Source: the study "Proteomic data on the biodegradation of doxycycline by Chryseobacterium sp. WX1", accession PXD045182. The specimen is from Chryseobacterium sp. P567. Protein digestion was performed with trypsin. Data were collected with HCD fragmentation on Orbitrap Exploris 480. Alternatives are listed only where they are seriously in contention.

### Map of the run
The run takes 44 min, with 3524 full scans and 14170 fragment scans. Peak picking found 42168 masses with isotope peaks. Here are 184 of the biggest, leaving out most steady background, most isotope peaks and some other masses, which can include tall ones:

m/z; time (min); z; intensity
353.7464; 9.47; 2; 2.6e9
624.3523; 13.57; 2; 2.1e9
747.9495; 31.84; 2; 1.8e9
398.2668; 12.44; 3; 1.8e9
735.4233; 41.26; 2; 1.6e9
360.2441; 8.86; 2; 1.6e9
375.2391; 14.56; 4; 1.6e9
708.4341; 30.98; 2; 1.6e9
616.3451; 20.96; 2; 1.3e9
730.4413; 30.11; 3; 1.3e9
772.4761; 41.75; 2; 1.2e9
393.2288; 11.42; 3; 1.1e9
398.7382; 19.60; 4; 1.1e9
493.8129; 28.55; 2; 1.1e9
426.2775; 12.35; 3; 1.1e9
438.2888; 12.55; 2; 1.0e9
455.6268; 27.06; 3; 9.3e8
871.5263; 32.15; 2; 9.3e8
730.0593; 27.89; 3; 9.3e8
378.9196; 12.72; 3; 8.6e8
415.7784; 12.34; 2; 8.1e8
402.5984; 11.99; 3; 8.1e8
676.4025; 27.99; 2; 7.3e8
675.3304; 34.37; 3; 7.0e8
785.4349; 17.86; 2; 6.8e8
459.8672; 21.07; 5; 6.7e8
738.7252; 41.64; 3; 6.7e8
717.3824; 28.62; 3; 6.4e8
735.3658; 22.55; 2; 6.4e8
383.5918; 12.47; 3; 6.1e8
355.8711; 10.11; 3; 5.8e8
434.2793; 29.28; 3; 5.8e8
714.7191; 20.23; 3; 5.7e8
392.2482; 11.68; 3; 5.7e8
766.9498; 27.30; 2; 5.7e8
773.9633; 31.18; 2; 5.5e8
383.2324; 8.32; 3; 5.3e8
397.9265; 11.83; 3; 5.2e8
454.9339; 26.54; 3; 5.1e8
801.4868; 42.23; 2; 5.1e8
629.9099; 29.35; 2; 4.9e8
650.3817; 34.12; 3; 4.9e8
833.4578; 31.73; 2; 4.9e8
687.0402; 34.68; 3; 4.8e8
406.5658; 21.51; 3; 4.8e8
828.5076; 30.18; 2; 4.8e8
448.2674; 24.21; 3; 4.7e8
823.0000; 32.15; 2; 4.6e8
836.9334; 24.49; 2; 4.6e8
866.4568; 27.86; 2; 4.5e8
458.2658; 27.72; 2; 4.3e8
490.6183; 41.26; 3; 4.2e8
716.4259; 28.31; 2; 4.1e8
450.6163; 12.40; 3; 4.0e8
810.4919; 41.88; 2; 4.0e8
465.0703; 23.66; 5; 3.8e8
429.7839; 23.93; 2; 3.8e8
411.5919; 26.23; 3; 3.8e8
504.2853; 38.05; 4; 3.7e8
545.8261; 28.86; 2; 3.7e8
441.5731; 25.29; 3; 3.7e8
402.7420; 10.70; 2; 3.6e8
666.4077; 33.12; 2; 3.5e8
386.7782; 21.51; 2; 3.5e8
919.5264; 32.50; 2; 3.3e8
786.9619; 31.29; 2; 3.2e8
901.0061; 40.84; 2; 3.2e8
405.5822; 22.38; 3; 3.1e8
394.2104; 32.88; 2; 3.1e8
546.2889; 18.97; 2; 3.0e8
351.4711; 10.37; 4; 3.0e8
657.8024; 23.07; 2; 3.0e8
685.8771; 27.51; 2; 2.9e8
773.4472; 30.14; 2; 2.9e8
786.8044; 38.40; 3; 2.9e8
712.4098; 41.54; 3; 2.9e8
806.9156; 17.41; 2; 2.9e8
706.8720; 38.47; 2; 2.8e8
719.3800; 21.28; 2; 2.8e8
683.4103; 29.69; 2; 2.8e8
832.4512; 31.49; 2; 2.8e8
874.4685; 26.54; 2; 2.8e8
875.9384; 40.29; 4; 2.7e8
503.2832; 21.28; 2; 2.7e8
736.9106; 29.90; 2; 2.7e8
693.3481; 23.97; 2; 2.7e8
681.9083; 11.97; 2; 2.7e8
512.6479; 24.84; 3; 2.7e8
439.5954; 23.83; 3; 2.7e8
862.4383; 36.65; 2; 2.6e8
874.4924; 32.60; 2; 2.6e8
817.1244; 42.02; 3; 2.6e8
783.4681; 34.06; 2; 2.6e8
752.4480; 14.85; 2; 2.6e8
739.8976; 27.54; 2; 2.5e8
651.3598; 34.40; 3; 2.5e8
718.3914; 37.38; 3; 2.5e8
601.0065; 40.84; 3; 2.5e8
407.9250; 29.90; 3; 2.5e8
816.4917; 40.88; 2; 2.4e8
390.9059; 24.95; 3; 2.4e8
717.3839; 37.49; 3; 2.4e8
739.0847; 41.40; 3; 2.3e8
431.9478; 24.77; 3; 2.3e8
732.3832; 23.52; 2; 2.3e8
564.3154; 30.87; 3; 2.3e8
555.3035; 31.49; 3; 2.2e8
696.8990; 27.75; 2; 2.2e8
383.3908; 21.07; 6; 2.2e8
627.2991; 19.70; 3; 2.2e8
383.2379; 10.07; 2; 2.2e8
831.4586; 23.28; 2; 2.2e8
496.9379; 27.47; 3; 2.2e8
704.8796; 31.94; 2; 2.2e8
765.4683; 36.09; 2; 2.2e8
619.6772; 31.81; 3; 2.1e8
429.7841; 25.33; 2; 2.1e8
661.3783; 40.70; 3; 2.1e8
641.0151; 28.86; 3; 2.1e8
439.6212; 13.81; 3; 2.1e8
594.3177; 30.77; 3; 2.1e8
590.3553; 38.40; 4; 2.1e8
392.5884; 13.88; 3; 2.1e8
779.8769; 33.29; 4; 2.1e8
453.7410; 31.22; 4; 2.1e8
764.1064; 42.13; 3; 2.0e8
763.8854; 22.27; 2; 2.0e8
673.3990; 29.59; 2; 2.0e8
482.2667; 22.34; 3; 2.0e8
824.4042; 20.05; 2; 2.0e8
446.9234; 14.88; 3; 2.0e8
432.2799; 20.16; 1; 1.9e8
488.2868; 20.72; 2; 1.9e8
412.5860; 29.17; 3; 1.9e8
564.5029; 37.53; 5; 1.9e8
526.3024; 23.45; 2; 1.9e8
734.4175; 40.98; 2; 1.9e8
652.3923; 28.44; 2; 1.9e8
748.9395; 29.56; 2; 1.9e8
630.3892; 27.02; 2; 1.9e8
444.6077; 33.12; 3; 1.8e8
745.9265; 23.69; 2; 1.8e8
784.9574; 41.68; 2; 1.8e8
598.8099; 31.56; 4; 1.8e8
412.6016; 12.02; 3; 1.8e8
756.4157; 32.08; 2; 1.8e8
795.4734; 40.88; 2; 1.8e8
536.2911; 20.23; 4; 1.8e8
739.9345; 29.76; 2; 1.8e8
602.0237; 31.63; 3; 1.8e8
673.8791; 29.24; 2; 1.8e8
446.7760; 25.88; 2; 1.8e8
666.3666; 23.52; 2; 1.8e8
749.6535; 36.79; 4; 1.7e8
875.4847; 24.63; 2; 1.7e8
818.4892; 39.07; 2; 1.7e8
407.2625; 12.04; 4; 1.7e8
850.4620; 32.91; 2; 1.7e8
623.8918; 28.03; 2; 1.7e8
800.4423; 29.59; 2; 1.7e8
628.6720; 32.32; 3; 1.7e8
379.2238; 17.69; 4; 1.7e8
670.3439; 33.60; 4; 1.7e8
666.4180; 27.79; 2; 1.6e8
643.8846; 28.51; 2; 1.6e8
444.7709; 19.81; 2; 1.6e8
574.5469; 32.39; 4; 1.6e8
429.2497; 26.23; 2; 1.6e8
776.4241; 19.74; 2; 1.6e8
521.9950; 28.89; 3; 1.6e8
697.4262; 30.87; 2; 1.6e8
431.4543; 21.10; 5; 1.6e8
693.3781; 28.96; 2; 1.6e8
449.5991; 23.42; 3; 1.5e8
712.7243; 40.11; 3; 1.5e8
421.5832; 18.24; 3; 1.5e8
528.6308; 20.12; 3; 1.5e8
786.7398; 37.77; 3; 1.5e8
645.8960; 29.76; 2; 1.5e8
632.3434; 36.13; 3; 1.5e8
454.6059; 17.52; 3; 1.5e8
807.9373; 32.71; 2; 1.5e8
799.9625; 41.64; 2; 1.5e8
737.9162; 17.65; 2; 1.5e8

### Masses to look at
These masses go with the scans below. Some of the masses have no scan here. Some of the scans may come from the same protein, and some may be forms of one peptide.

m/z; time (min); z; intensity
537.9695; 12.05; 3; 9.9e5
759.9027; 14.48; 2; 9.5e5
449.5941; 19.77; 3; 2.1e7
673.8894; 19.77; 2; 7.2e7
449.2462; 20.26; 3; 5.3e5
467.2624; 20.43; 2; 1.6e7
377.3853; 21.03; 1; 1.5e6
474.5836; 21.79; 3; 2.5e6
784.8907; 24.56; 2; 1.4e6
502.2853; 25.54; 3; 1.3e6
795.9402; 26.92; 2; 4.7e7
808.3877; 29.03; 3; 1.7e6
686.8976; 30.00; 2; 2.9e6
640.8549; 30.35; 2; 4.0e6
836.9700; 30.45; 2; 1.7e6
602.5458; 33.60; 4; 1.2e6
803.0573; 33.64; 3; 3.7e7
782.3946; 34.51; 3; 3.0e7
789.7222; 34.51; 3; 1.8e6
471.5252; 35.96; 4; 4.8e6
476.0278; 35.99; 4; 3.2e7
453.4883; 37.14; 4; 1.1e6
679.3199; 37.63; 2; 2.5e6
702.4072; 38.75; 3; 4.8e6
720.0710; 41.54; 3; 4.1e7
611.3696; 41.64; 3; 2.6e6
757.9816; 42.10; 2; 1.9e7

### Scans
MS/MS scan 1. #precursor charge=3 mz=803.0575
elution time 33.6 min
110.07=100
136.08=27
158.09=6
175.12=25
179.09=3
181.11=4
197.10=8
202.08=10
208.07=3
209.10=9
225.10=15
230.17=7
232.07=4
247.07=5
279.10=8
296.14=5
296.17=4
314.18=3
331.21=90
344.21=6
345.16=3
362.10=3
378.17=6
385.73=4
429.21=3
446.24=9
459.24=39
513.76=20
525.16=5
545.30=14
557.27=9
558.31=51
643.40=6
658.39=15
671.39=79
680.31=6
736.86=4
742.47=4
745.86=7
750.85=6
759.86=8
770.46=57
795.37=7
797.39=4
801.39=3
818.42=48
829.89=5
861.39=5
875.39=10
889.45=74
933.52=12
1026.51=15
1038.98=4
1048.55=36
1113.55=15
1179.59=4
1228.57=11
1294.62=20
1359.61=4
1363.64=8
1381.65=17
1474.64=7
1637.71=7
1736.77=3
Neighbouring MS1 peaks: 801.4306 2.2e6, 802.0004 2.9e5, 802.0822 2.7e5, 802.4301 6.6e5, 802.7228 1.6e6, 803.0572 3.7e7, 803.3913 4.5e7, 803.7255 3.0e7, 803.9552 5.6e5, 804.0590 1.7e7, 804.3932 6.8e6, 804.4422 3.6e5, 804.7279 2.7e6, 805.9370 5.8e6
Best match: [TMT6plex]-NDVIVYDMDSHAC[Carbamidomethyl]IVDGVR - 0.99
Source protein: Pyridoxal phosphate-dependent aminotransferase family protein (EU348_11290, A0A411DMY8, Chryseobacterium indologenes)
Peak labels:
175.12 y1 +R
331.21 y3 +GV
446.24 y4 +D
545.30 y5 +V
658.39 y6 +I
818.42 y7 +C[Carbamidomethyl]
889.45 y8 +A
1026.51 y9 +H
513.76 y9²⁺
1113.55 y10 +S
557.27 y10²⁺
1228.57 y11 +D
1359.61 y12 +M
680.31 y12²⁺
1474.64 y13 +D
1637.71 y14 +Y
1736.77 y15 +V
344.21 b1 +[TMT6plex]-N
459.24 b2 +D
558.31 b3 +V
671.39 b4 +I
770.46 b5 +V
933.52 b6 +Y
1048.55 b7 +D
1179.59 b8 +M
1294.62 b9 +D
1381.65 b10 +S
759.86 b11²⁺ +H
795.37 b12²⁺ +A
875.39 b13²⁺ +C[Carbamidomethyl]
1038.98 b16²⁺ +IVD
158.09 y1-NH3
314.18 y3-NH3
429.21 y4-NH3
801.39 y7-NH3
1363.64 b10-H2O
750.85 b11-H2O²⁺
643.40 a4
742.47 a5
797.39 p-NH3³⁺
181.11 int. HA-CO
197.10 int. SH-CO
209.10 int. HA
225.10 int. SH
232.07 int. AC[Carbamidomethyl]
247.07 int. DM
279.10 int. YD
296.14 int. SHA
345.16 int. AC[Carbamidomethyl]I
362.10 int. DMD
378.17 int. VYD
525.16 int. YDMD
110.07 imm(H)
136.08 imm(Y)
230.17 intact tag

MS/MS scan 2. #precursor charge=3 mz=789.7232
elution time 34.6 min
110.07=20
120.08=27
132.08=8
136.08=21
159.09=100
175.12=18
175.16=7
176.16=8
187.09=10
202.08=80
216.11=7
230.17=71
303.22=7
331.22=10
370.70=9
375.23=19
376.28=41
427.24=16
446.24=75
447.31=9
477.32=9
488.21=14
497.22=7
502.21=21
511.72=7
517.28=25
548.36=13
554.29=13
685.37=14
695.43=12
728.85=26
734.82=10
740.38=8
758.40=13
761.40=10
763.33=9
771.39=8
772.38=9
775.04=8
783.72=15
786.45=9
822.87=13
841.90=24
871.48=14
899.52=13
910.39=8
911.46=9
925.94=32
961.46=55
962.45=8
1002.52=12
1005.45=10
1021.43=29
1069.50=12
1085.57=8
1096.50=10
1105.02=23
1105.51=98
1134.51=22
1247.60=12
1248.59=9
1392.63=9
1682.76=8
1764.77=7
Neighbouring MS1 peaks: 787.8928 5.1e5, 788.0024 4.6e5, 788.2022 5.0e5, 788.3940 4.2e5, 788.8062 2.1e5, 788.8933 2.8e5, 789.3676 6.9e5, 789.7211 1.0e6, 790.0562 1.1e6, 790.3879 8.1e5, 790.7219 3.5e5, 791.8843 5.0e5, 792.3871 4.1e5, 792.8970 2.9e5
Best match: [TMT6plex]-TDAPAPEGYEGEGFFATK[TMT6plex] with a sodium ion in place of a proton (+21.982 Da); the site is not settled - 0.90
Source protein: NADH-quinone oxidoreductase subunit B (nuoB, A0A0N0ZV60, Chryseobacterium indologenes)
Peak labels:
376.28 y1 +K[TMT6plex]
477.32 y2 +T
548.36 y3 +A
695.43 y4 +F
899.52 y6 +GF
1085.57 y8 +GE
728.85 y11²⁺ +GYE[Cation:Na]
841.90 y13²⁺ +PE
925.94 y15²⁺ +PA
961.46 y16²⁺ +A
331.22 b1 +[TMT6plex]-T
446.24 b2 +D
517.28 b3 +A
685.37 b5 +PA
911.46 b7 +PE
303.22 a1
783.72 p-H2O³⁺
120.08 imm(F)
136.08 imm(Y)
230.17 intact tag

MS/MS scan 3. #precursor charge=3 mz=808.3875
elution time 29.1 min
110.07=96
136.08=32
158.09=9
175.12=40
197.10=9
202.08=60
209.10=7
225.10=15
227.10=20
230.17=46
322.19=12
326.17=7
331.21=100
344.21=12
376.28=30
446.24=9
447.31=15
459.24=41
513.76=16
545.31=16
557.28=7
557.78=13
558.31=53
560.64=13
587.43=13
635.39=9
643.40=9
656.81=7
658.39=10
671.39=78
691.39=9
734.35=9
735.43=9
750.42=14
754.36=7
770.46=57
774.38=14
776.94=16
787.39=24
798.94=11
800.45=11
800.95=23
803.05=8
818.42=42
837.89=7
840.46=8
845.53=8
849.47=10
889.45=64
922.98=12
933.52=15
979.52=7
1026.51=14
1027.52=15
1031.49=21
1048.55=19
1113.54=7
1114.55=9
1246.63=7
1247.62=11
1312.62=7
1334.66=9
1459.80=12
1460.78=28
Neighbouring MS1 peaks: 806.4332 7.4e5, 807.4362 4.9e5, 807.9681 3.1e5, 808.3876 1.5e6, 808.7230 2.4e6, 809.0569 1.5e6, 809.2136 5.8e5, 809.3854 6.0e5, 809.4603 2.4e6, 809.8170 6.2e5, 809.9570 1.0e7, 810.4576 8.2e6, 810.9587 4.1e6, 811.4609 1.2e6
Against scan 1, this peptide measures about 15.99 Da heavier. The peaks in common include that scan's y5, y6, y7, y8, y9, y9²⁺, y10 and y10²⁺.
Best match: [TMT6plex]-NDVIVYDM[Oxidation]DSHAC[Carbamidomethyl]IVDGVR - 0.99
Source protein: Pyridoxal phosphate-dependent aminotransferase family protein (EU348_11290, A0A411DMY8, Chryseobacterium indologenes)
Peak labels:
175.12 y1 +R
331.21 y3 +GV
446.24 y4 +D
545.31 y5 +V
658.39 y6 +I
818.42 y7 +C[Carbamidomethyl]
889.45 y8 +A
1026.51 y9 +H
513.76 y9²⁺
1113.54 y10 +S
557.28 y10²⁺
344.21 b1 +[TMT6plex]-N
459.24 b2 +D
558.31 b3 +V
671.39 b4 +I
770.46 b5 +V
933.52 b6 +Y
1048.55 b7 +D
158.09 y1-NH3
643.40 a4
197.10 int. SH-CO
209.10 int. HA
225.10 int. SH
110.07 imm(H)
136.08 imm(Y)
230.17 intact tag
1027.52 y9 iso1
1114.55 y10 iso1

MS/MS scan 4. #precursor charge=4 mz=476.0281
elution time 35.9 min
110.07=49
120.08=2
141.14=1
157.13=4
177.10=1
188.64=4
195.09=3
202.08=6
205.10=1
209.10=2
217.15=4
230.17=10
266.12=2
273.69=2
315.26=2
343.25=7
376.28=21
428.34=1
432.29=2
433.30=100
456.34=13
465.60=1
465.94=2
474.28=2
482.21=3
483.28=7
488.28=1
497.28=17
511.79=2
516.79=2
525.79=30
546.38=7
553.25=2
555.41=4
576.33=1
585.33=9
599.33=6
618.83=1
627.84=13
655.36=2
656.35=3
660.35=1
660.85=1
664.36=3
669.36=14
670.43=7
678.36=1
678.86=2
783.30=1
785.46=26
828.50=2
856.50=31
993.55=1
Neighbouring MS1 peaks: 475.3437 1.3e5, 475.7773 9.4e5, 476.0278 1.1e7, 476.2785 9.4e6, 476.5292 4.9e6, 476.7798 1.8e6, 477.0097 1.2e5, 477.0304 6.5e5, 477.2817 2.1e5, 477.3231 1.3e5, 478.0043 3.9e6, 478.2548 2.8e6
Best match: [TMT6plex]-LLVDDAHGFGTLGK[TMT6plex] - 0.99
Source protein: Pyridoxal phosphate-dependent aminotransferase family protein (EU348_11290, A0A411DMY8, Chryseobacterium indologenes)
Peak labels:
376.28 y1 +K[TMT6plex]
188.64 y1²⁺
433.30 y2 +G
217.15 y2²⁺
546.38 y3 +L
273.69 y3²⁺
343.25 b1 +[TMT6plex]-L
456.34 b2 +L
555.41 b3 +V
670.43 b4 +D
785.46 b5 +D
856.50 b6 +A
993.55 b7 +H
497.28 b7²⁺
525.79 b8²⁺ +G
599.33 b9²⁺ +F
627.84 b10²⁺ +G
678.36 b11²⁺ +T
488.28 b7-H2O²⁺
516.79 b8-H2O²⁺
618.83 b10-H2O²⁺
669.36 b11-H2O²⁺
315.26 a1
428.34 a2
828.50 a6
177.10 int. GF-CO
195.09 int. HG
205.10 int. GF
209.10 int. AH
266.12 int. AHG
110.07 imm(H)
120.08 imm(F)
230.17 intact tag
678.86 b11²⁺ iso1

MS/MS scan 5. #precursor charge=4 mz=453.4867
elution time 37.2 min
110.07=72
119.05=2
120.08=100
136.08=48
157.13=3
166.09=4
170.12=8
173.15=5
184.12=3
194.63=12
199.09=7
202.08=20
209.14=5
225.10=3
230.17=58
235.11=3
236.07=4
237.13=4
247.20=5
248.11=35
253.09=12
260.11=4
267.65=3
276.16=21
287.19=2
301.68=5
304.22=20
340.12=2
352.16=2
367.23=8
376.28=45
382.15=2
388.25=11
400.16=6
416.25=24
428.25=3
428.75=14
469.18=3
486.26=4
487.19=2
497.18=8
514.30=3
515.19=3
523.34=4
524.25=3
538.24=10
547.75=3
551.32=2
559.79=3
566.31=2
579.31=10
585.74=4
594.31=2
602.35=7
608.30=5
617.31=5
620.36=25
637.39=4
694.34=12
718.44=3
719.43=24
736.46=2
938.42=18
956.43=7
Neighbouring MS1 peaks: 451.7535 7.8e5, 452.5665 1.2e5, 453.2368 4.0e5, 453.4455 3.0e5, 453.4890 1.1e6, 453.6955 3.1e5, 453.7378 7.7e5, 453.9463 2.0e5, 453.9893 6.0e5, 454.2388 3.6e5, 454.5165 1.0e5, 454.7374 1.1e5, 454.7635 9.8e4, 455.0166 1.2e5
Best match: not identified

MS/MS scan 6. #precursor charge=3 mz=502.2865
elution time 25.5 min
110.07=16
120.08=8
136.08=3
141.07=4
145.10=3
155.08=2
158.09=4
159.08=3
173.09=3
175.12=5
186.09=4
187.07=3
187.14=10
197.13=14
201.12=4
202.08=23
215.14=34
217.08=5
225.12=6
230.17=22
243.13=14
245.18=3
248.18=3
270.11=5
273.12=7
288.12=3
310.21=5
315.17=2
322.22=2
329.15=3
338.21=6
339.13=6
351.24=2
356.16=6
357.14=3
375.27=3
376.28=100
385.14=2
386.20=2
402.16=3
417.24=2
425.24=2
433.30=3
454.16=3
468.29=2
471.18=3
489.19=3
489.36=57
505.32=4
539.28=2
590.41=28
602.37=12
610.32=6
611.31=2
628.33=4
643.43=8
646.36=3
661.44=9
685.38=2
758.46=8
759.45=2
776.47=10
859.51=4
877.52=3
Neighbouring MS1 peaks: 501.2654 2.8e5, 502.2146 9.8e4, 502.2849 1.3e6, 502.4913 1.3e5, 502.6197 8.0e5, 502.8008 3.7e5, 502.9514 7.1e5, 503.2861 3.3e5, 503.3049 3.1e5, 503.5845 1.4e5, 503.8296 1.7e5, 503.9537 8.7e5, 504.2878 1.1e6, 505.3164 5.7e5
Best match: ELISNATDATLK[TMT6plex] - 0.99
Source protein: Chaperone protein HtpG (htpG, A0A411DU22, Chryseobacterium indologenes)
Peak labels:
376.28 y1 +K[TMT6plex]
489.36 y2 +L
245.18 y2²⁺
590.41 y3 +T
661.44 y4 +A
776.47 y5 +D
877.52 y6 +T
243.13 b2 +EL
628.33 b6
643.43 y4-H2O
322.22 y4-H2O²⁺
758.46 y5-H2O
859.51 y6-H2O
225.12 b2-H2O
338.21 b3-H2O
425.24 b4-H2O
539.28 b5-H2O
610.32 b6-H2O
215.14 a2
145.10 int. AT-CO
155.08 int. AT-H2O
158.09 int. NA-CO
159.08 int. DA-CO
173.09 int. AT
186.09 int. NA
187.07 int. DA
201.12 int. IS
217.08 int. TD
270.11 int. ATD-H2O
273.12 int. SNA
288.12 int. ATD
315.17 int. ISN
386.20 int. ISNA
402.16 int. NATD
230.17 intact tag

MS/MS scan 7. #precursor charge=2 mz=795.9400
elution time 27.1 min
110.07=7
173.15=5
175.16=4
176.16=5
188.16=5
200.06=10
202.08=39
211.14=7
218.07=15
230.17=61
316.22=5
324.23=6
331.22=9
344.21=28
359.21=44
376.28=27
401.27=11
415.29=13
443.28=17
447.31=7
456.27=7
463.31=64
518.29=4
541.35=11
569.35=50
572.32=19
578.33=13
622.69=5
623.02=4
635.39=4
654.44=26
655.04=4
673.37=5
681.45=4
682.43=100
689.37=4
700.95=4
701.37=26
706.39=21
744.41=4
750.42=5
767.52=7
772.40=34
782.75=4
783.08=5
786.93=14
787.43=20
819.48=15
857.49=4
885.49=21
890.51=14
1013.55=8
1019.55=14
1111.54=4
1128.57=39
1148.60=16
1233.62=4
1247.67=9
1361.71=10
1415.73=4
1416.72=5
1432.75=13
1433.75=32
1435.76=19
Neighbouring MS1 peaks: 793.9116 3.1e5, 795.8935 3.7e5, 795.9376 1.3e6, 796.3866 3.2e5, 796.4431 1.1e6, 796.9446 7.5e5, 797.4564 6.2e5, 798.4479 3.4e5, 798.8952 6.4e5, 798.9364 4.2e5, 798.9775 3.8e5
Best match: [TMT6plex]-NVEEAIQDSK[TMT6plex] - 0.99
Source protein: a variant or close relative of Chaperone protein HtpG (htpG, A0A411DU22, Chryseobacterium indologenes)
Peak labels:
376.28 y1 +K[TMT6plex]
463.31 y2 +S
578.33 y3 +D
706.39 y4 +Q
819.48 y5 +I
890.51 y6 +A
1019.55 y7 +E
1148.60 y8 +E
1247.67 y9 +V
344.21 b1 +[TMT6plex]-N
443.28 b2 +V
572.32 b3 +E
701.37 b4 +E
772.40 b5 +A
885.49 b6 +I
1013.55 b7 +Q
1128.57 b8 +D
689.37 y4-NH3
1111.54 b8-NH3
316.22 a1
415.29 a2
673.37 a4
744.41 a5
857.49 a6
786.93 p-H2O²⁺
787.43 p-NH3²⁺
230.17 intact tag

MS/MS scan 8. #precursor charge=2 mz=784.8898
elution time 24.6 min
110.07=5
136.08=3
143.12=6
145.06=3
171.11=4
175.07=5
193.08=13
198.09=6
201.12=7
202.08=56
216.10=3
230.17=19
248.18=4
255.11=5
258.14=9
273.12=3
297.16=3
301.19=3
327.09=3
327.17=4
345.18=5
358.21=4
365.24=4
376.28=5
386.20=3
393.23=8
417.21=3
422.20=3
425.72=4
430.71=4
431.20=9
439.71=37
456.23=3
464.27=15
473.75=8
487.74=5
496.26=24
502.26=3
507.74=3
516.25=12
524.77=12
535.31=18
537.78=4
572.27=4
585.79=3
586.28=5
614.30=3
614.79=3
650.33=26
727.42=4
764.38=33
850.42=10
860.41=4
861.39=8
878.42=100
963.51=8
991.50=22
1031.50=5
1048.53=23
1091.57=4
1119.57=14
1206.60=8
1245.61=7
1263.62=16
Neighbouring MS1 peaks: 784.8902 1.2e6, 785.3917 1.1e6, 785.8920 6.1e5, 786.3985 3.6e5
Best match: [TMT6plex]-YAADNNLGASGISS - 0.99
Source protein: DUF937 domain-containing protein (EU348_08315, A0A411DLC9, Chryseobacterium indologenes)
Peak labels:
193.08 y2 +SS
393.23 b1 +[TMT6plex]-Y
464.27 b2 +A
535.31 b3 +A
650.33 b4 +D
764.38 b5 +N
878.42 b6 +N
991.50 b7 +L
1048.53 b8 +G
1119.57 b9 +A
1206.60 b10 +S
1263.62 b11 +G
175.07 y2-H2O
345.18 y4-H2O
860.41 b6-H2O
861.39 b6-NH3
1031.50 b8-NH3
1245.61 b11-H2O
365.24 a1
850.42 a6
963.51 a7
1091.57 a9
143.12 int. LG-CO
145.06 int. SG
171.11 int. LG
198.09 int. GAS-H2O
201.12 int. IS
216.10 int. GAS
258.14 int. SGI
273.12 int. GASG
136.08 imm(Y)
230.17 intact tag

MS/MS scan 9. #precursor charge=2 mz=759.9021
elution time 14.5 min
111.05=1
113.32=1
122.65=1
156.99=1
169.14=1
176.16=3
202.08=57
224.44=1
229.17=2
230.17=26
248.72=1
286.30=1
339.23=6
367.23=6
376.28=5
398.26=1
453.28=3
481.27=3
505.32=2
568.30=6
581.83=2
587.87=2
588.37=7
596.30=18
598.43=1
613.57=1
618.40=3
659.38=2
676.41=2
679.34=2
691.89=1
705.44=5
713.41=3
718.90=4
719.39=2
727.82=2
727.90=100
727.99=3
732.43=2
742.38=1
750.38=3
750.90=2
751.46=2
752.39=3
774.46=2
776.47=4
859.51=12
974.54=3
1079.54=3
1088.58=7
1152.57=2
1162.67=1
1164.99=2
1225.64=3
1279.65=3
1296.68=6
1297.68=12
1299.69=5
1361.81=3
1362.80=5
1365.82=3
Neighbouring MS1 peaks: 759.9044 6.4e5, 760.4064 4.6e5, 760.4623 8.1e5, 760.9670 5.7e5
Best match: [TMT6plex]-HNDM[Oxidation]ASLEK[TMT6plex] - 0.99
Source protein: Pyridoxal phosphate-dependent aminotransferase family protein (EU348_11290, A0A411DMY8, Chryseobacterium indologenes)
Peak labels:
376.28 y1 +K[TMT6plex]
505.32 y2 +E
618.40 y3 +L
705.44 y4 +S
776.47 y5 +A
1152.57 y8 +NDM[Oxidation]
367.23 b1 +[TMT6plex]-H
481.27 b2 +N
596.30 b3 +D
859.51 y6-CH4SO
974.54 y7-CH4SO
1088.58 y8-CH4SO
679.34 b4-CH4SO
750.38 b5-CH4SO
1079.54 b8-CH4SO
339.23 a1
453.28 a2
568.30 a3
727.90 p-CH4SO²⁺
750.90 p-H2O²⁺
230.17 intact tag

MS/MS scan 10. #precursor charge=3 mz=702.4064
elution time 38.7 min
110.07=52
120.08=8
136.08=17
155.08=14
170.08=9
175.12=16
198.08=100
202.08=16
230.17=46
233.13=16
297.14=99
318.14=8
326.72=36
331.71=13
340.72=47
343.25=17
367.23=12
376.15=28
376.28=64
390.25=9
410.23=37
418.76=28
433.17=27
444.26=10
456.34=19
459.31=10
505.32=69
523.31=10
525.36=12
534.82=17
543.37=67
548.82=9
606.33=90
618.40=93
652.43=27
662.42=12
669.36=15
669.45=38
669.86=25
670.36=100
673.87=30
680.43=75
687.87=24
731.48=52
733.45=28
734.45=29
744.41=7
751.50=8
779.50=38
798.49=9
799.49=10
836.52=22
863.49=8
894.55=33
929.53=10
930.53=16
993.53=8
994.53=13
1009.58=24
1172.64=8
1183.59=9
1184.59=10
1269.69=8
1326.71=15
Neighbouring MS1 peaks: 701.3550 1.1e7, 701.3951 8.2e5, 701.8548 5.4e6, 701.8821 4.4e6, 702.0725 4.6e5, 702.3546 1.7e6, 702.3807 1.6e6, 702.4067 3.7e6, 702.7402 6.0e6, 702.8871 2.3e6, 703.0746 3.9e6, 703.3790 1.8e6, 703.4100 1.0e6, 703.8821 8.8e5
Best match: [TMT6plex]-LISHVGPYDYLLEK[TMT6plex] - 0.99
Source protein: DUF4407 domain-containing protein (EG352_13010, A0AAD0YTF0, Chryseobacterium indologenes)
Peak labels:
376.28 y1 +K[TMT6plex]
505.32 y2 +E
618.40 y3 +L
731.48 y4 +L
894.55 y5 +Y
1009.58 y6 +D
1172.64 y7 +Y
1269.69 y8 +P
1326.71 y9 +G
343.25 b1 +[TMT6plex]-L
456.34 b2 +I
543.37 b3 +S
680.43 b4 +H
340.72 b4²⁺
779.50 b5 +V
390.25 b5²⁺
836.52 b6 +G
418.76 b6²⁺
548.82 b8²⁺ +PY
606.33 b9²⁺ +D
687.87 b10²⁺ +Y
744.41 b11²⁺ +L
525.36 b3-H2O
662.42 b4-H2O
331.71 b4-H2O²⁺
652.43 a4
751.50 a5
155.08 int. GP
318.14 int. GPY
376.15 int. PYD
433.17 int. GPYD
110.07 imm(H)
136.08 imm(Y)
230.17 intact tag

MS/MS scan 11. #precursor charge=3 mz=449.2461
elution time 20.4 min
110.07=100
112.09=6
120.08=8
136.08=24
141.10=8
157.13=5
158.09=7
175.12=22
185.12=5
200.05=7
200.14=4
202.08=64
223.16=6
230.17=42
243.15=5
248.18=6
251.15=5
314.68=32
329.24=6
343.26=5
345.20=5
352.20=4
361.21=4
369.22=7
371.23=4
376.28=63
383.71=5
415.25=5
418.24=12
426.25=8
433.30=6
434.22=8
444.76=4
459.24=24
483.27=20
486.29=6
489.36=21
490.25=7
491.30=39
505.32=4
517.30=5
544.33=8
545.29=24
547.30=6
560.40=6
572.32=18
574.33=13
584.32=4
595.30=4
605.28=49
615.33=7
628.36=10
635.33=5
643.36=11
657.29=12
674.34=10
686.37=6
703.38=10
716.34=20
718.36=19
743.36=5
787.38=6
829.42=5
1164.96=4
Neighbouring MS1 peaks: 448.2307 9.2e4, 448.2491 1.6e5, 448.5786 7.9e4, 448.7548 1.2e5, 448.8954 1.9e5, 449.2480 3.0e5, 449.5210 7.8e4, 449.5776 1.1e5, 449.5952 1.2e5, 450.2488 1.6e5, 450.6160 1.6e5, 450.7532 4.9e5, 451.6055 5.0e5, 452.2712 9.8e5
Best match: [TMT6plex]-DNIAEGVATAR - 0.99
Source protein: DUF937 domain-containing protein (EU348_08315, A0A411DLC9, Chryseobacterium indologenes)
Peak labels:
175.12 y1 +R
418.24 y4 +ATA
574.33 y6 +GV
703.38 y7 +E
345.20 b1 +[TMT6plex]-D
459.24 b2 +N
572.32 b3 +I
643.36 b4 +A
829.42 b6 +EG
158.09 y1-NH3
544.33 a3
112.09 imm(R-NH3)
230.17 intact tag

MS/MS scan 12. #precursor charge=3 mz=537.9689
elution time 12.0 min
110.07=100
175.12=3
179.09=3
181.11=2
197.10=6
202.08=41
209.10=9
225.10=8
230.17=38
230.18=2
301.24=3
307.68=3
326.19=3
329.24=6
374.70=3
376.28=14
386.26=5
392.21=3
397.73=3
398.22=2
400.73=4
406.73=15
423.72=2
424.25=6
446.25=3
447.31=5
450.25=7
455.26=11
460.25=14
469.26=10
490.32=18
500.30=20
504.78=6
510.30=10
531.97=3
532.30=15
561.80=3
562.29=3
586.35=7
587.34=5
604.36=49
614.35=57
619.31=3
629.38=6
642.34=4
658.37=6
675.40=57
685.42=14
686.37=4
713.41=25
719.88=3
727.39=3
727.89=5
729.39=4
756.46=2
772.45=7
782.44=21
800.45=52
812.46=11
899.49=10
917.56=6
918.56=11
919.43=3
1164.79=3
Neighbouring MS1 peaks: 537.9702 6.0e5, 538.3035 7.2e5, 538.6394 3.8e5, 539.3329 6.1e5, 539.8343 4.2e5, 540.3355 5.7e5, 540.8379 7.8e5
Best match: [TMT6plex]-VGNNVSHANNK[TMT6plex] - 0.99
Source protein: Large ribosomal subunit protein bL28 (rpmB, A0A1Z3W4J5, Chryseobacterium indologenes)
Peak labels:
376.28 y1 +K[TMT6plex]
490.32 y2 +N
604.36 y3 +N
675.40 y4 +A
812.46 y5 +H
406.73 y5²⁺
899.49 y6 +S
450.25 y6²⁺
642.34 y10²⁺
329.24 b1 +[TMT6plex]-V
386.26 b2 +G
500.30 b3 +N
614.35 b4 +N
713.41 b5 +V
800.45 b6 +S
469.26 b7²⁺ +H
504.78 b8²⁺ +A
561.80 b9²⁺ +N
586.35 y3-H2O
587.34 y3-NH3
658.37 y4-NH3
398.22 y5-NH3²⁺
782.44 b6-H2O
460.25 b7-H2O²⁺
301.24 a1
685.42 a5
772.45 a6
531.97 p-H2O³⁺
532.30 p-NH3³⁺
181.11 int. HA-CO
197.10 int. SH-CO
209.10 int. HA
225.10 int. SH
110.07 imm(H)
230.17 intact tag
562.29 b9²⁺ iso1

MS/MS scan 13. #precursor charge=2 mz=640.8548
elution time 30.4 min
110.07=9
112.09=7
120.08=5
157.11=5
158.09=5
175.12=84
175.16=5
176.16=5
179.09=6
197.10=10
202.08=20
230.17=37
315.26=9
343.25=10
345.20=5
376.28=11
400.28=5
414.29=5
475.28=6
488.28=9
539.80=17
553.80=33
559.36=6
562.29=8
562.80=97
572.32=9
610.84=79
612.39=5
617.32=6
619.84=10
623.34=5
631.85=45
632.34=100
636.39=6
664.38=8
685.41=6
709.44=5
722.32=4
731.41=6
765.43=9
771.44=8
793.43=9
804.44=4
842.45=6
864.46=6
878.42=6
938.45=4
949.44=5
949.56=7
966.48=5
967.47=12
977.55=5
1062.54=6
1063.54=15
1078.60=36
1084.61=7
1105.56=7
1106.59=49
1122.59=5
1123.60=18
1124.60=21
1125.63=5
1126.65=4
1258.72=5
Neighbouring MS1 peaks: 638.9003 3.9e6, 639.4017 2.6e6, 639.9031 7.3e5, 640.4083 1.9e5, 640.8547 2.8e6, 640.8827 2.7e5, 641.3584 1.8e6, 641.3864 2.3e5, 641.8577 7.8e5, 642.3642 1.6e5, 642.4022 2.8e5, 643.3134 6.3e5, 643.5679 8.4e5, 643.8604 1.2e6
Best match: [TMT6plex]-IGIEEAIER with a sodium ion in place of a proton (+21.982 Da); the site is not settled - 0.90
Source protein: Large ribosomal subunit protein bL28 (rpmB, A0A1Z3W4J5, Chryseobacterium indologenes)
Peak labels:
175.12 y1 +R
488.28 y4 +AIE
617.32 y5 +E
938.45 y8 +GIE[Cation:Na]
343.25 b1 +[TMT6plex]-I
400.28 b2 +G
664.38 b4 +IE[Cation:Na]
793.43 b5 +E
864.46 b6 +A
977.55 b7 +I
1106.59 b8 +E
157.11 y1-H2O
158.09 y1-NH3
315.26 a1
636.39 a4
765.43 a5
1078.60 a8
631.85 p-H2O²⁺
632.34 p-NH3²⁺
112.09 imm(R-NH3)
230.17 intact tag

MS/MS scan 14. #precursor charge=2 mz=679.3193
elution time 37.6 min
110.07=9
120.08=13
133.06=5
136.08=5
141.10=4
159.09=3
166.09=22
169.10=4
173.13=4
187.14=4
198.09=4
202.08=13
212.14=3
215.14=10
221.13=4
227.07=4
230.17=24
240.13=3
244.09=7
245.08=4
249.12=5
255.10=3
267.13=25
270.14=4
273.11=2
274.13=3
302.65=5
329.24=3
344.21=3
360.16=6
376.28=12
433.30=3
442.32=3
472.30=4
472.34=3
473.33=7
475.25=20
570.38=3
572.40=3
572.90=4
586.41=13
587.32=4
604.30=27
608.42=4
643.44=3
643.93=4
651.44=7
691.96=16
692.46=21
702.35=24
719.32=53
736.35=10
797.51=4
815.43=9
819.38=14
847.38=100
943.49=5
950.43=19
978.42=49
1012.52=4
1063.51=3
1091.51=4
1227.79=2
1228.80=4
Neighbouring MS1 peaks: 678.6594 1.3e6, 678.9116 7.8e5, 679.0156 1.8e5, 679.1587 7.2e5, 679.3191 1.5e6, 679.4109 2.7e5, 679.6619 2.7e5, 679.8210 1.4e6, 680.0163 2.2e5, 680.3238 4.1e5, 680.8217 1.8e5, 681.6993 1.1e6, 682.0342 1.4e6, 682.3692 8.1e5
Best match: [TMT6plex]-GGMEDQMITF - 0.99
Source protein: DUF937 domain-containing protein (EU348_08315, A0A411DLC9, Chryseobacterium indologenes)
Peak labels:
166.09 y1 +F
267.13 y2 +T
344.21 b2 +[TMT6plex]-GG
475.25 b3 +M
604.30 b4 +E
719.32 b5 +D
847.38 b6 +Q
978.42 b7 +M
1091.51 b8 +I
249.12 y2-H2O
819.38 a6
950.43 a7
1063.51 a8
187.14 int. IT-CO
215.14 int. IT
227.07 int. ED-H2O
244.09 int. DQ
245.08 int. ED
120.08 imm(F)
230.17 intact tag

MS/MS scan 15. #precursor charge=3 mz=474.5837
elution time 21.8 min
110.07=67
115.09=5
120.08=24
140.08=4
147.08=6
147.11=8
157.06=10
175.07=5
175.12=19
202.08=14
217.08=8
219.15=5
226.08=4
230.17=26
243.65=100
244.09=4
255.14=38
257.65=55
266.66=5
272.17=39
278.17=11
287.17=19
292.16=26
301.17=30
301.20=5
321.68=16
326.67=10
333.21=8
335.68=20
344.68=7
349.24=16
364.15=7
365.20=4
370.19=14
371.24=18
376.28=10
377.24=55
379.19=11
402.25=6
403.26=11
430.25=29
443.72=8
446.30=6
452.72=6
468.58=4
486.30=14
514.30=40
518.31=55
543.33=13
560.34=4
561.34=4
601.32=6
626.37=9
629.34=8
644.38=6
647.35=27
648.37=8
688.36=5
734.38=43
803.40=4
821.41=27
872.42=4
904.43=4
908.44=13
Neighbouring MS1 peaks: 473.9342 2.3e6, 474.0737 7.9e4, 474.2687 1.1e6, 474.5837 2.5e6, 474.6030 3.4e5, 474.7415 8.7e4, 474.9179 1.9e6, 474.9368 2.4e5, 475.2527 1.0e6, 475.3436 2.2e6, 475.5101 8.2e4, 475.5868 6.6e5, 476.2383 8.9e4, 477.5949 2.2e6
Best match: [TMT6plex]-FHSSSEFVPR - 0.99
Source protein: Bacterial surface antigen (D15) domain-containing protein (EU348_06295, A0A411DKC7, Chryseobacterium indologenes)
Peak labels:
175.12 y1 +R
272.17 y2 +P
371.24 y3 +V
518.31 y4 +F
647.35 y5 +E
734.38 y6 +S
821.41 y7 +S
908.44 y8 +S
377.24 b1 +[TMT6plex]-F
514.30 b2 +H
257.65 b2²⁺
601.32 b3 +S
301.17 b3²⁺
688.36 b4 +S
344.68 b4²⁺
904.43 b6 +SE
452.72 b6²⁺
255.14 y2-NH3
629.34 y5-H2O
803.40 y7-H2O
292.16 b3-H2O²⁺
335.68 b4-H2O²⁺
379.19 b5-H2O²⁺
443.72 b6-H2O²⁺
349.24 a1
486.30 a2
468.58 p-H2O³⁺
147.08 int. SS-CO
157.06 int. SS-H2O
175.07 int. SS
217.08 int. SE
364.15 int. SEF
110.07 imm(H)
120.08 imm(F)
230.17 intact tag

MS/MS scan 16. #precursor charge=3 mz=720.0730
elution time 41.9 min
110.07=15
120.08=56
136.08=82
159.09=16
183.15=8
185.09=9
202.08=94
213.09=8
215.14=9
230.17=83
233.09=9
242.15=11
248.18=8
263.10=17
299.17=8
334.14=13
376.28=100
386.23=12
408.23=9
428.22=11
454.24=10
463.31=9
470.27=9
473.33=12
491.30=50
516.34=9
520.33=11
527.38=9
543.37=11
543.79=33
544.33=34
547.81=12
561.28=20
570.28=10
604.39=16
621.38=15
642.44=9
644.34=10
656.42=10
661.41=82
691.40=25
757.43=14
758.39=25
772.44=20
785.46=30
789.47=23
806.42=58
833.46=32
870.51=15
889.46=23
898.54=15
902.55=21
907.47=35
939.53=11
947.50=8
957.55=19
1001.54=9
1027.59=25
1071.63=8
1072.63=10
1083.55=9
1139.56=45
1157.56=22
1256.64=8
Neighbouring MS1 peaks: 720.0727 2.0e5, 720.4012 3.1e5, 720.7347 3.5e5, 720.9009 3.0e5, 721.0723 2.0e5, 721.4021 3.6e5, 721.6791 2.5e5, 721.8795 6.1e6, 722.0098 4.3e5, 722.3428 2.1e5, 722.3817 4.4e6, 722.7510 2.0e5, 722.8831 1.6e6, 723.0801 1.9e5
Best match: [TMT6plex]-SGGIFDTYSVLQGIDK[TMT6plex] - 0.90
Source protein: NADH-quinone oxidoreductase subunit B (nuoB, A0A0N0ZV60, Chryseobacterium indologenes)
Peak labels:
376.28 y1 +K[TMT6plex]
491.30 y2 +D
604.39 y3 +I
661.41 y4 +G
789.47 y5 +Q
902.55 y6 +L
544.33 b4
691.40 b5 +F
806.42 b6 +D
907.47 b7 +T
1157.56 b9 +YS
1256.64 b10 +V
772.44 y5-NH3
386.23 y5-H2O²⁺
1071.63 y8-NH3
889.46 b7-H2O
1139.56 b9-H2O
516.34 a4
242.15 int. LQ
263.10 int. FD
299.17 int. LQG
120.08 imm(F)
136.08 imm(Y)
230.17 intact tag

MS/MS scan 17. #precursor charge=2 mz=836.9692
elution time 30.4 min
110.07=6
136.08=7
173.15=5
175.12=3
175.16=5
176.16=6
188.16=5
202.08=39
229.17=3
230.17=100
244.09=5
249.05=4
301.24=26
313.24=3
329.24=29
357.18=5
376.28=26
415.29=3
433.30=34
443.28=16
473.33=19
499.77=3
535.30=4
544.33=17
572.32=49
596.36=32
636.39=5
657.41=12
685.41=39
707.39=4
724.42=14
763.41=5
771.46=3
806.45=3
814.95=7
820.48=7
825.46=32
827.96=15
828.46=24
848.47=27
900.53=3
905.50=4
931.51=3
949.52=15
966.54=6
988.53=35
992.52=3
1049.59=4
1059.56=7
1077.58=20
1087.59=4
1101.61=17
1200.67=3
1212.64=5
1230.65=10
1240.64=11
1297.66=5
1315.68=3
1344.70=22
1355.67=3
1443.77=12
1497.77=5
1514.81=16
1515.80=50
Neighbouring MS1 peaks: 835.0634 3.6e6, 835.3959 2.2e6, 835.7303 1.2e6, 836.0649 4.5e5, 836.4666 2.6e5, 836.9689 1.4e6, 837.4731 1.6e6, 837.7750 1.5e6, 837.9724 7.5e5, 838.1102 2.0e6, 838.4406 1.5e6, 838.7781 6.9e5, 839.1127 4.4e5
Best match: [TMT6plex]-VNELYTQYGK[TMT6plex] - 0.99
Source protein: DUF3828 domain-containing protein (EU348_02710, A0A411DIC4, Chryseobacterium indologenes)
Peak labels:
376.28 y1 +K[TMT6plex]
433.30 y2 +G
596.36 y3 +Y
724.42 y4 +Q
825.46 y5 +T
988.53 y6 +Y
1101.61 y7 +L
1230.65 y8 +E
1344.70 y9 +N
329.24 b1 +[TMT6plex]-V
443.28 b2 +N
572.32 b3 +E
685.41 b4 +L
848.47 b5 +Y
949.52 b6 +T
1077.58 b7 +Q
1240.64 b8 +Y
1297.66 b9 +G
707.39 y4-NH3
1212.64 y8-H2O
931.51 b6-H2O
1059.56 b7-H2O
301.24 a1
415.29 a2
544.33 a3
657.41 a4
820.48 a5
1049.59 a7
827.96 p-H2O²⁺
828.46 p-NH3²⁺
244.09 int. NE
357.18 int. NEL
136.08 imm(Y)
230.17 intact tag

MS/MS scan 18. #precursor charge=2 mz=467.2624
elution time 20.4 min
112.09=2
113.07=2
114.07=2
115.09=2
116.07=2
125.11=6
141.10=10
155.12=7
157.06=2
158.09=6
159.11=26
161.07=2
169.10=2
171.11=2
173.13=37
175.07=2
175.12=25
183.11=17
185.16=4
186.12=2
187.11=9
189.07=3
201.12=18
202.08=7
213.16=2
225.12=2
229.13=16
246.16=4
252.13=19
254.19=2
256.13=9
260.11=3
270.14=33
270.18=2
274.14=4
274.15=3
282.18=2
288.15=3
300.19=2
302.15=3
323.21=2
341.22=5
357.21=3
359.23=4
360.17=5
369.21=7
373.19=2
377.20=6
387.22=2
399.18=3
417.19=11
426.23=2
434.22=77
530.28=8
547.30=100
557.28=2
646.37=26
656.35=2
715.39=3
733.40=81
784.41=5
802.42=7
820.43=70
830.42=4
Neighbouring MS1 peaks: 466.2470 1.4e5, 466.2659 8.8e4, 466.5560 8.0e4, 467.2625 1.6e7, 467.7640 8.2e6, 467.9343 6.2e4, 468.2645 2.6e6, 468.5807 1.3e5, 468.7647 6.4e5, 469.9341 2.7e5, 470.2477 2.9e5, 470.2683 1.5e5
Best match: LSSVIGMAR - 0.99
Source protein: NADH-quinone oxidoreductase subunit B (nuoB, A0A0N0ZV60, Chryseobacterium indologenes)
Peak labels:
175.12 y1 +R
246.16 y2 +A
377.20 y3 +M
434.22 y4 +G
547.30 y5 +I
274.15 y5²⁺
646.37 y6 +V
733.40 y7 +S
820.43 y8 +S
201.12 b2 +LS
288.15 b3 +S
387.22 b4 +V
158.09 y1-NH3
229.13 y2-NH3
360.17 y3-NH3
417.19 y4-NH3
530.28 y5-NH3
715.39 y7-H2O
802.42 y8-H2O
183.11 b2-H2O
270.14 b3-H2O
369.21 b4-H2O
173.13 a2
359.23 a4
157.06 int. SS-H2O
159.11 int. SV-CO
161.07 int. GM-CO
169.10 int. SV-H2O
171.11 int. IG
175.07 int. SS
185.16 int. VI-CO
187.11 int. SV
189.07 int. GM
213.16 int. VI
256.13 int. SSV-H2O
260.11 int. GMA
270.18 int. VIG
274.14 int. SSV
282.18 int. SVI-H2O
300.19 int. SVI
302.15 int. IGM
357.21 int. SVIG
373.19 int. IGMA
112.09 imm(R-NH3)

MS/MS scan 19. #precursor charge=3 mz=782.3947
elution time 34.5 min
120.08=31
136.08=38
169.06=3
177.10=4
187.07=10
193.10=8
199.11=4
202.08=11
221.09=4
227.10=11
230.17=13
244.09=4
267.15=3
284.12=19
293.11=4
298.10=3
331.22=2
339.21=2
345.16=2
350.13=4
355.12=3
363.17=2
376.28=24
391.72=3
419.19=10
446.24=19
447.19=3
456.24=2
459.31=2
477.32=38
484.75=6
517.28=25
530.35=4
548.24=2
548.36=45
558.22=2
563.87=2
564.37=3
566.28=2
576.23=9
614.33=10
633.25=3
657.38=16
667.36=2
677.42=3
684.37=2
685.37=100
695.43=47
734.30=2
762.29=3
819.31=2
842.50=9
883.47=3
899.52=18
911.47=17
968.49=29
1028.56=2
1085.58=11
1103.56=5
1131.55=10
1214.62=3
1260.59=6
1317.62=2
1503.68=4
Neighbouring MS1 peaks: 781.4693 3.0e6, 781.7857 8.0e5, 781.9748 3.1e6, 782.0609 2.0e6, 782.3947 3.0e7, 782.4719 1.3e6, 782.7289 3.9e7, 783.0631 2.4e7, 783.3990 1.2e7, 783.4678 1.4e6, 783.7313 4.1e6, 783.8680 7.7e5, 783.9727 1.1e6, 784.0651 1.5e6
Relative to scan 2, the neutral mass is about 21.99 Da lighter. The peaks in common include scan 2's b5, b7, y1, y2, y3, y4, y6 and y8.
Best match: [TMT6plex]-TDAPAPEGYEGEGFFATK[TMT6plex] - 0.99
Source protein: NADH-quinone oxidoreductase subunit B (nuoB, A0A0N0ZV60, Chryseobacterium indologenes)
Peak labels:
376.28 y1 +K[TMT6plex]
477.32 y2 +T
548.36 y3 +A
695.43 y4 +F
842.50 y5 +F
899.52 y6 +G
1028.56 y7 +E
1085.58 y8 +G
1214.62 y9 +E
331.22 b1 +[TMT6plex]-T
446.24 b2 +D
517.28 b3 +A
614.33 b4 +P
685.37 b5 +A
911.47 b7 +PE
968.49 b8 +G
1131.55 b9 +Y
1260.59 b10 +E
1317.62 b11 +G
1503.68 b13 +EG
459.31 y2-H2O
530.35 y3-H2O
677.42 y4-H2O
339.21 y4-H2O²⁺
667.36 b5-H2O
657.38 a5
883.47 a7
1103.56 a9
187.07 int. DA
193.10 int. GY-CO
199.11 int. PE-CO
221.09 int. GY
227.10 int. PE
244.09 int. GEG
284.12 int. DAP
293.11 int. YE
350.13 int. EGY
447.19 int. PEGY
576.23 int. PEGYE
633.25 int. PEGYEG
120.08 imm(F)
136.08 imm(Y)
230.17 intact tag

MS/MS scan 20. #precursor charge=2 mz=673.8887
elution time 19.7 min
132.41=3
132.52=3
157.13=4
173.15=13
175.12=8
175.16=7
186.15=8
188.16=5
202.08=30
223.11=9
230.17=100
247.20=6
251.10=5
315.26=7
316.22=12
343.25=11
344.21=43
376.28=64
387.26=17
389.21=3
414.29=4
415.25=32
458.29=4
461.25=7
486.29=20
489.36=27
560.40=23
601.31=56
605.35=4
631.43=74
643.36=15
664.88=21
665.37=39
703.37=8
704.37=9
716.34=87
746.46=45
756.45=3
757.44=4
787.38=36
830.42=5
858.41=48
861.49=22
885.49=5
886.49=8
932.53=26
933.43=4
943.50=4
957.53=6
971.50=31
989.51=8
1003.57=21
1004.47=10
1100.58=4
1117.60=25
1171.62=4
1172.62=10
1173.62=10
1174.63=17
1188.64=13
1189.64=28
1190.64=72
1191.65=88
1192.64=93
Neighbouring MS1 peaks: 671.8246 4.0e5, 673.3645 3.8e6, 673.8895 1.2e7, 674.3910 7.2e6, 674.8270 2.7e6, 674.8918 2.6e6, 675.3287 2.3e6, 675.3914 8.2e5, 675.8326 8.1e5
Best match: [TMT6plex]-NAADDAALK[TMT6plex] - 0.99
Source protein: DUF937 domain-containing protein (EU348_08315, A0A411DLC9, Chryseobacterium indologenes)
Peak labels:
376.28 y1 +K[TMT6plex]
489.36 y2 +L
560.40 y3 +A
631.43 y4 +A
316.22 y4²⁺
746.46 y5 +D
861.49 y6 +D
932.53 y7 +A
344.21 b1 +[TMT6plex]-N
415.25 b2 +A
486.29 b3 +A
601.31 b4 +D
716.34 b5 +D
787.38 b6 +A
858.41 b7 +A
971.50 b8 +L
387.26 a2
458.29 a3
830.42 a7
943.50 a8
664.88 p-H2O²⁺
665.37 p-NH3²⁺
230.17 intact tag

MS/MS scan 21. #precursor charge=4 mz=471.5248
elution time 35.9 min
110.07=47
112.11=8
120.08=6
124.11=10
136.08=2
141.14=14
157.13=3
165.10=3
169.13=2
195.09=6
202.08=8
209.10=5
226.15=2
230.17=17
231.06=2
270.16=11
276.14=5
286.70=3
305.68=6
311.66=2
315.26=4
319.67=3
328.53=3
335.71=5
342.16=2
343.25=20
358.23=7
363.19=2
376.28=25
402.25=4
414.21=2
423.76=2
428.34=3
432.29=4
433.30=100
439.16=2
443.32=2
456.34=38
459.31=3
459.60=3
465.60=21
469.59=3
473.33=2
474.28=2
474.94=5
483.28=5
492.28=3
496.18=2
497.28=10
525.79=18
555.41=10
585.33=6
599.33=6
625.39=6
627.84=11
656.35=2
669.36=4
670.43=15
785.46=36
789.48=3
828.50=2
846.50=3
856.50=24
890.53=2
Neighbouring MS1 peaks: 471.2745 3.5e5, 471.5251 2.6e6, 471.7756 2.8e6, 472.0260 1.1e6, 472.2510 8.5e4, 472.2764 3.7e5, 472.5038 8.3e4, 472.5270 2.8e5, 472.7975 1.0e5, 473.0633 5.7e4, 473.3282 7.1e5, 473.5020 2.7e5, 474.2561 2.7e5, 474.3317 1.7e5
Against scan 4, the neutral mass is about 18.01 Da lighter. The peaks in common include that scan's b5, b6, b7²⁺, b8²⁺, b9²⁺, b10²⁺, y1 and y2. Moved by the same mass, divided by the ion's charge: scan 4's b11²⁺ to 669.36.
Best match: [TMT6plex]-LLVDDAHGFGT[Dehydrated]LGK[TMT6plex] - 0.90
Source protein: Pyridoxal phosphate-dependent aminotransferase family protein (EU348_11290, A0A411DMY8, Chryseobacterium indologenes)
Peak labels:
376.28 y1 +K[TMT6plex]
433.30 y2 +G
890.53 y7
343.25 b1 +[TMT6plex]-L
456.34 b2 +L
555.41 b3 +V
670.43 b4 +D
785.46 b5 +D
856.50 b6 +A
497.28 b7²⁺ +H
525.79 b8²⁺ +G
599.33 b9²⁺ +F
627.84 b10²⁺ +G
669.36 b11²⁺ +T[Dehydrated]
315.26 a1
428.34 a2
828.50 a6
195.09 int. HG
209.10 int. AH
231.06 int. DD
342.16 int. HGF
439.16 int. DDAH
110.07 imm(H)
120.08 imm(F)
230.17 intact tag

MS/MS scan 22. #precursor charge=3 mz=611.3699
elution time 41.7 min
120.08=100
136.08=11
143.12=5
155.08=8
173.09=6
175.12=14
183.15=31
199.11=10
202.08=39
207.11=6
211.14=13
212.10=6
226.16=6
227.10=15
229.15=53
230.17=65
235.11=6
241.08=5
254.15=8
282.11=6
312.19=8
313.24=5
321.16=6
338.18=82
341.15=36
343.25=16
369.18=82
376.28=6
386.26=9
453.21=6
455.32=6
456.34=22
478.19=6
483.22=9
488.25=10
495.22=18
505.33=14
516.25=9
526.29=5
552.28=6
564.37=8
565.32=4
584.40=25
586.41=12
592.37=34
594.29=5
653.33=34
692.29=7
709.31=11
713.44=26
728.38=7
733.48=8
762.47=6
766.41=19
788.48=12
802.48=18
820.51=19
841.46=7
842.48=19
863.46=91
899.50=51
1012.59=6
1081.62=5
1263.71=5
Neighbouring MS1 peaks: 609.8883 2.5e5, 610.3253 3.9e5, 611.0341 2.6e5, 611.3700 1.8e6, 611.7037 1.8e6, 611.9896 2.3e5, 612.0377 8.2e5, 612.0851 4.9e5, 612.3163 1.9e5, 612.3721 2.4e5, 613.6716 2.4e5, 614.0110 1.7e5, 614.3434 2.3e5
Best match: [TMT6plex]-LLQEQ[Deamidated]GLSFK[TMT6plex]PI - 0.99
Source protein: Pyridoxal phosphate-dependent aminotransferase family protein (EU348_11290, A0A411DMY8, Chryseobacterium indologenes)
Peak labels:
229.15 y2 +PI
586.41 y3 +K[TMT6plex]
733.48 y4 +F
820.51 y5 +S
343.25 b1 +[TMT6plex]-L
456.34 b2 +L
584.40 b3 +Q
713.44 b4 +E
842.48 b5 +Q[Deamidated]
899.50 b6 +G
1012.59 b7 +L
802.48 b10²⁺ +SFK[TMT6plex]
211.14 y2-H2O
1081.62 b8-H2O
592.37 int. SFK[TMT6plex]
120.08 imm(F)
230.17 intact tag

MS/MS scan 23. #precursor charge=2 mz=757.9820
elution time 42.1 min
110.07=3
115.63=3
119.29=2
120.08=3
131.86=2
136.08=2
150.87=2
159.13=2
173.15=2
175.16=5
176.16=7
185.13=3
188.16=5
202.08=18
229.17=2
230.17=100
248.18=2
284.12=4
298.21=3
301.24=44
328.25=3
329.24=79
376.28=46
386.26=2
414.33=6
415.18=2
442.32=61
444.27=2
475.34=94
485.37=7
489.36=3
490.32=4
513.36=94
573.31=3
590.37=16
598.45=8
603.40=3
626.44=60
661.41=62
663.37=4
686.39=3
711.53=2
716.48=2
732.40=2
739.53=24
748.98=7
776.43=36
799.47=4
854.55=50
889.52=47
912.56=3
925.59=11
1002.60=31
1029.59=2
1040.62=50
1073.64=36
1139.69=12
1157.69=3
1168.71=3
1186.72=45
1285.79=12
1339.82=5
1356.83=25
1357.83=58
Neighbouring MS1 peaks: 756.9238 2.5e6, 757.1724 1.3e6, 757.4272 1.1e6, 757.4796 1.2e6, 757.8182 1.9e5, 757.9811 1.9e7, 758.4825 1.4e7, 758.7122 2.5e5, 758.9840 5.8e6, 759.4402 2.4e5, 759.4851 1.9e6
Best match: [TMT6plex]-VDEILLLGGK[TMT6plex] - 0.99
Source protein: Single-stranded DNA-binding protein (SAMN05421785_101104, A0A1N7JTZ4, Chryseobacterium gambrini)
Peak labels:
376.28 y1 +K[TMT6plex]
490.32 y3 +GG
603.40 y4 +L
716.48 y5 +L
1186.72 y9
329.24 b1 +[TMT6plex]-V
444.27 b2 +D
573.31 b3 +E
686.39 b4 +I
799.47 b5 +L
912.56 b6 +L
1139.69 b9 +LGG
1168.71 y9-H2O
301.24 a1
748.98 p-H2O²⁺
230.17 intact tag

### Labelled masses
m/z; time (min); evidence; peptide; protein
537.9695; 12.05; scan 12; [TMT6plex]-VGNNVSHANNK[TMT6plex]; rpmB
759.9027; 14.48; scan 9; [TMT6plex]-HNDM[Oxidation]ASLEK[TMT6plex]; Pyridoxal phosphate-dependent aminotransferase family protein (A0A411DMY8)
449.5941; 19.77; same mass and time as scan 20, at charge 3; [TMT6plex]-NAADDAALK[TMT6plex]; DUF937 domain-containing protein (A0A411DLC9)
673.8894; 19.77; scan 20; [TMT6plex]-NAADDAALK[TMT6plex]; DUF937 domain-containing protein (A0A411DLC9)
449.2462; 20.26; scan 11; [TMT6plex]-DNIAEGVATAR; DUF937 domain-containing protein (A0A411DLC9)
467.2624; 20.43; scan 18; LSSVIGMAR; nuoB
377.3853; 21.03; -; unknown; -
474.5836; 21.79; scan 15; [TMT6plex]-FHSSSEFVPR; Bacterial surface antigen (D15) domain-containing protein (A0A411DKC7)
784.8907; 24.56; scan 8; [TMT6plex]-YAADNNLGASGISS; DUF937 domain-containing protein (A0A411DLC9)
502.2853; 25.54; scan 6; ELISNATDATLK[TMT6plex]; htpG
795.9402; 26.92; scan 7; [TMT6plex]-NVEEAIQDSK[TMT6plex]; a variant or close relative of htpG
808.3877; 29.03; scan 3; [TMT6plex]-NDVIVYDM[Oxidation]DSHAC[Carbamidomethyl]IVDGVR; Pyridoxal phosphate-dependent aminotransferase family protein (A0A411DMY8)
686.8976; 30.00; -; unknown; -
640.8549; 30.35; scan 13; [TMT6plex]-IGIEEAIER, carrying a sodium ion in place of a proton (+21.982 Da) at an undetermined site; rpmB
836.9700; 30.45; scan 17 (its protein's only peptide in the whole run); [TMT6plex]-VNELYTQYGK[TMT6plex]; DUF3828 domain-containing protein (A0A411DIC4) (rests on one peptide)
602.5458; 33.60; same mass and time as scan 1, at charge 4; [TMT6plex]-NDVIVYDMDSHAC[Carbamidomethyl]IVDGVR; Pyridoxal phosphate-dependent aminotransferase family protein (A0A411DMY8)
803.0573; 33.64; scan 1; [TMT6plex]-NDVIVYDMDSHAC[Carbamidomethyl]IVDGVR; Pyridoxal phosphate-dependent aminotransferase family protein (A0A411DMY8)
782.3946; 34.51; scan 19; [TMT6plex]-TDAPAPEGYEGEGFFATK[TMT6plex]; nuoB
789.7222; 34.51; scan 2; [TMT6plex]-TDAPAPEGYEGEGFFATK[TMT6plex], carrying a sodium ion in place of a proton (+21.982 Da) at an undetermined site; nuoB
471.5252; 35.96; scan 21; [TMT6plex]-LLVDDAHGFGT[Dehydrated]LGK[TMT6plex]; Pyridoxal phosphate-dependent aminotransferase family protein (A0A411DMY8)
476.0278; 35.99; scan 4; [TMT6plex]-LLVDDAHGFGTLGK[TMT6plex]; Pyridoxal phosphate-dependent aminotransferase family protein (A0A411DMY8)
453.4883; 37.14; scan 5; unknown; -
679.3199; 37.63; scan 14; [TMT6plex]-GGMEDQMITF; DUF937 domain-containing protein (A0A411DLC9)
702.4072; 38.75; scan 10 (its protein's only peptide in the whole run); [TMT6plex]-LISHVGPYDYLLEK[TMT6plex]; DUF4407 domain-containing protein (A0AAD0YTF0) (rests on one peptide)
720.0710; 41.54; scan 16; [TMT6plex]-SGGIFDTYSVLQGIDK[TMT6plex]; nuoB
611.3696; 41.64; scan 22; [TMT6plex]-LLQEQ[Deamidated]GLSFK[TMT6plex]PI; Pyridoxal phosphate-dependent aminotransferase family protein (A0A411DMY8)
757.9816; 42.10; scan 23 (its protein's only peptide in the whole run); [TMT6plex]-VDEILLLGGK[TMT6plex]; Single-stranded DNA-binding protein (A0A1N7JTZ4) (rests on one peptide)

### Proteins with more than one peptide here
- Scans 1, 3, 4, 9, 21 and 22: 4 peptides of Pyridoxal phosphate-dependent aminotransferase family protein (EU348_11290, A0A411DMY8, Chryseobacterium indologenes). These scans cover residues 129-147, 158-166, 213-226 and 413-424 of its 424 residues.
- Scans 2, 16, 18 and 19: 3 peptides of NADH-quinone oxidoreductase subunit B (nuoB, A0A0N0ZV60, Chryseobacterium indologenes). These scans cover residues 10-36 and 118-133 of its 186 residues.
- Scans 6 and 7: 2 peptides of Chaperone protein HtpG (htpG, A0A411DU22, Chryseobacterium indologenes) or of its close relatives.
- Scans 8, 11, 14 and 20: 4 peptides of DUF937 domain-containing protein (EU348_08315, A0A411DLC9, Chryseobacterium indologenes). These scans cover residues 130-143, 189-199, 303-312 and 320-328 of its 443 residues.
- Scans 12 and 13: 2 peptides of Large ribosomal subunit protein bL28 (rpmB, A0A1Z3W4J5, Chryseobacterium indologenes). These scans cover residues 14-24 and 62-70 of its 80 residues.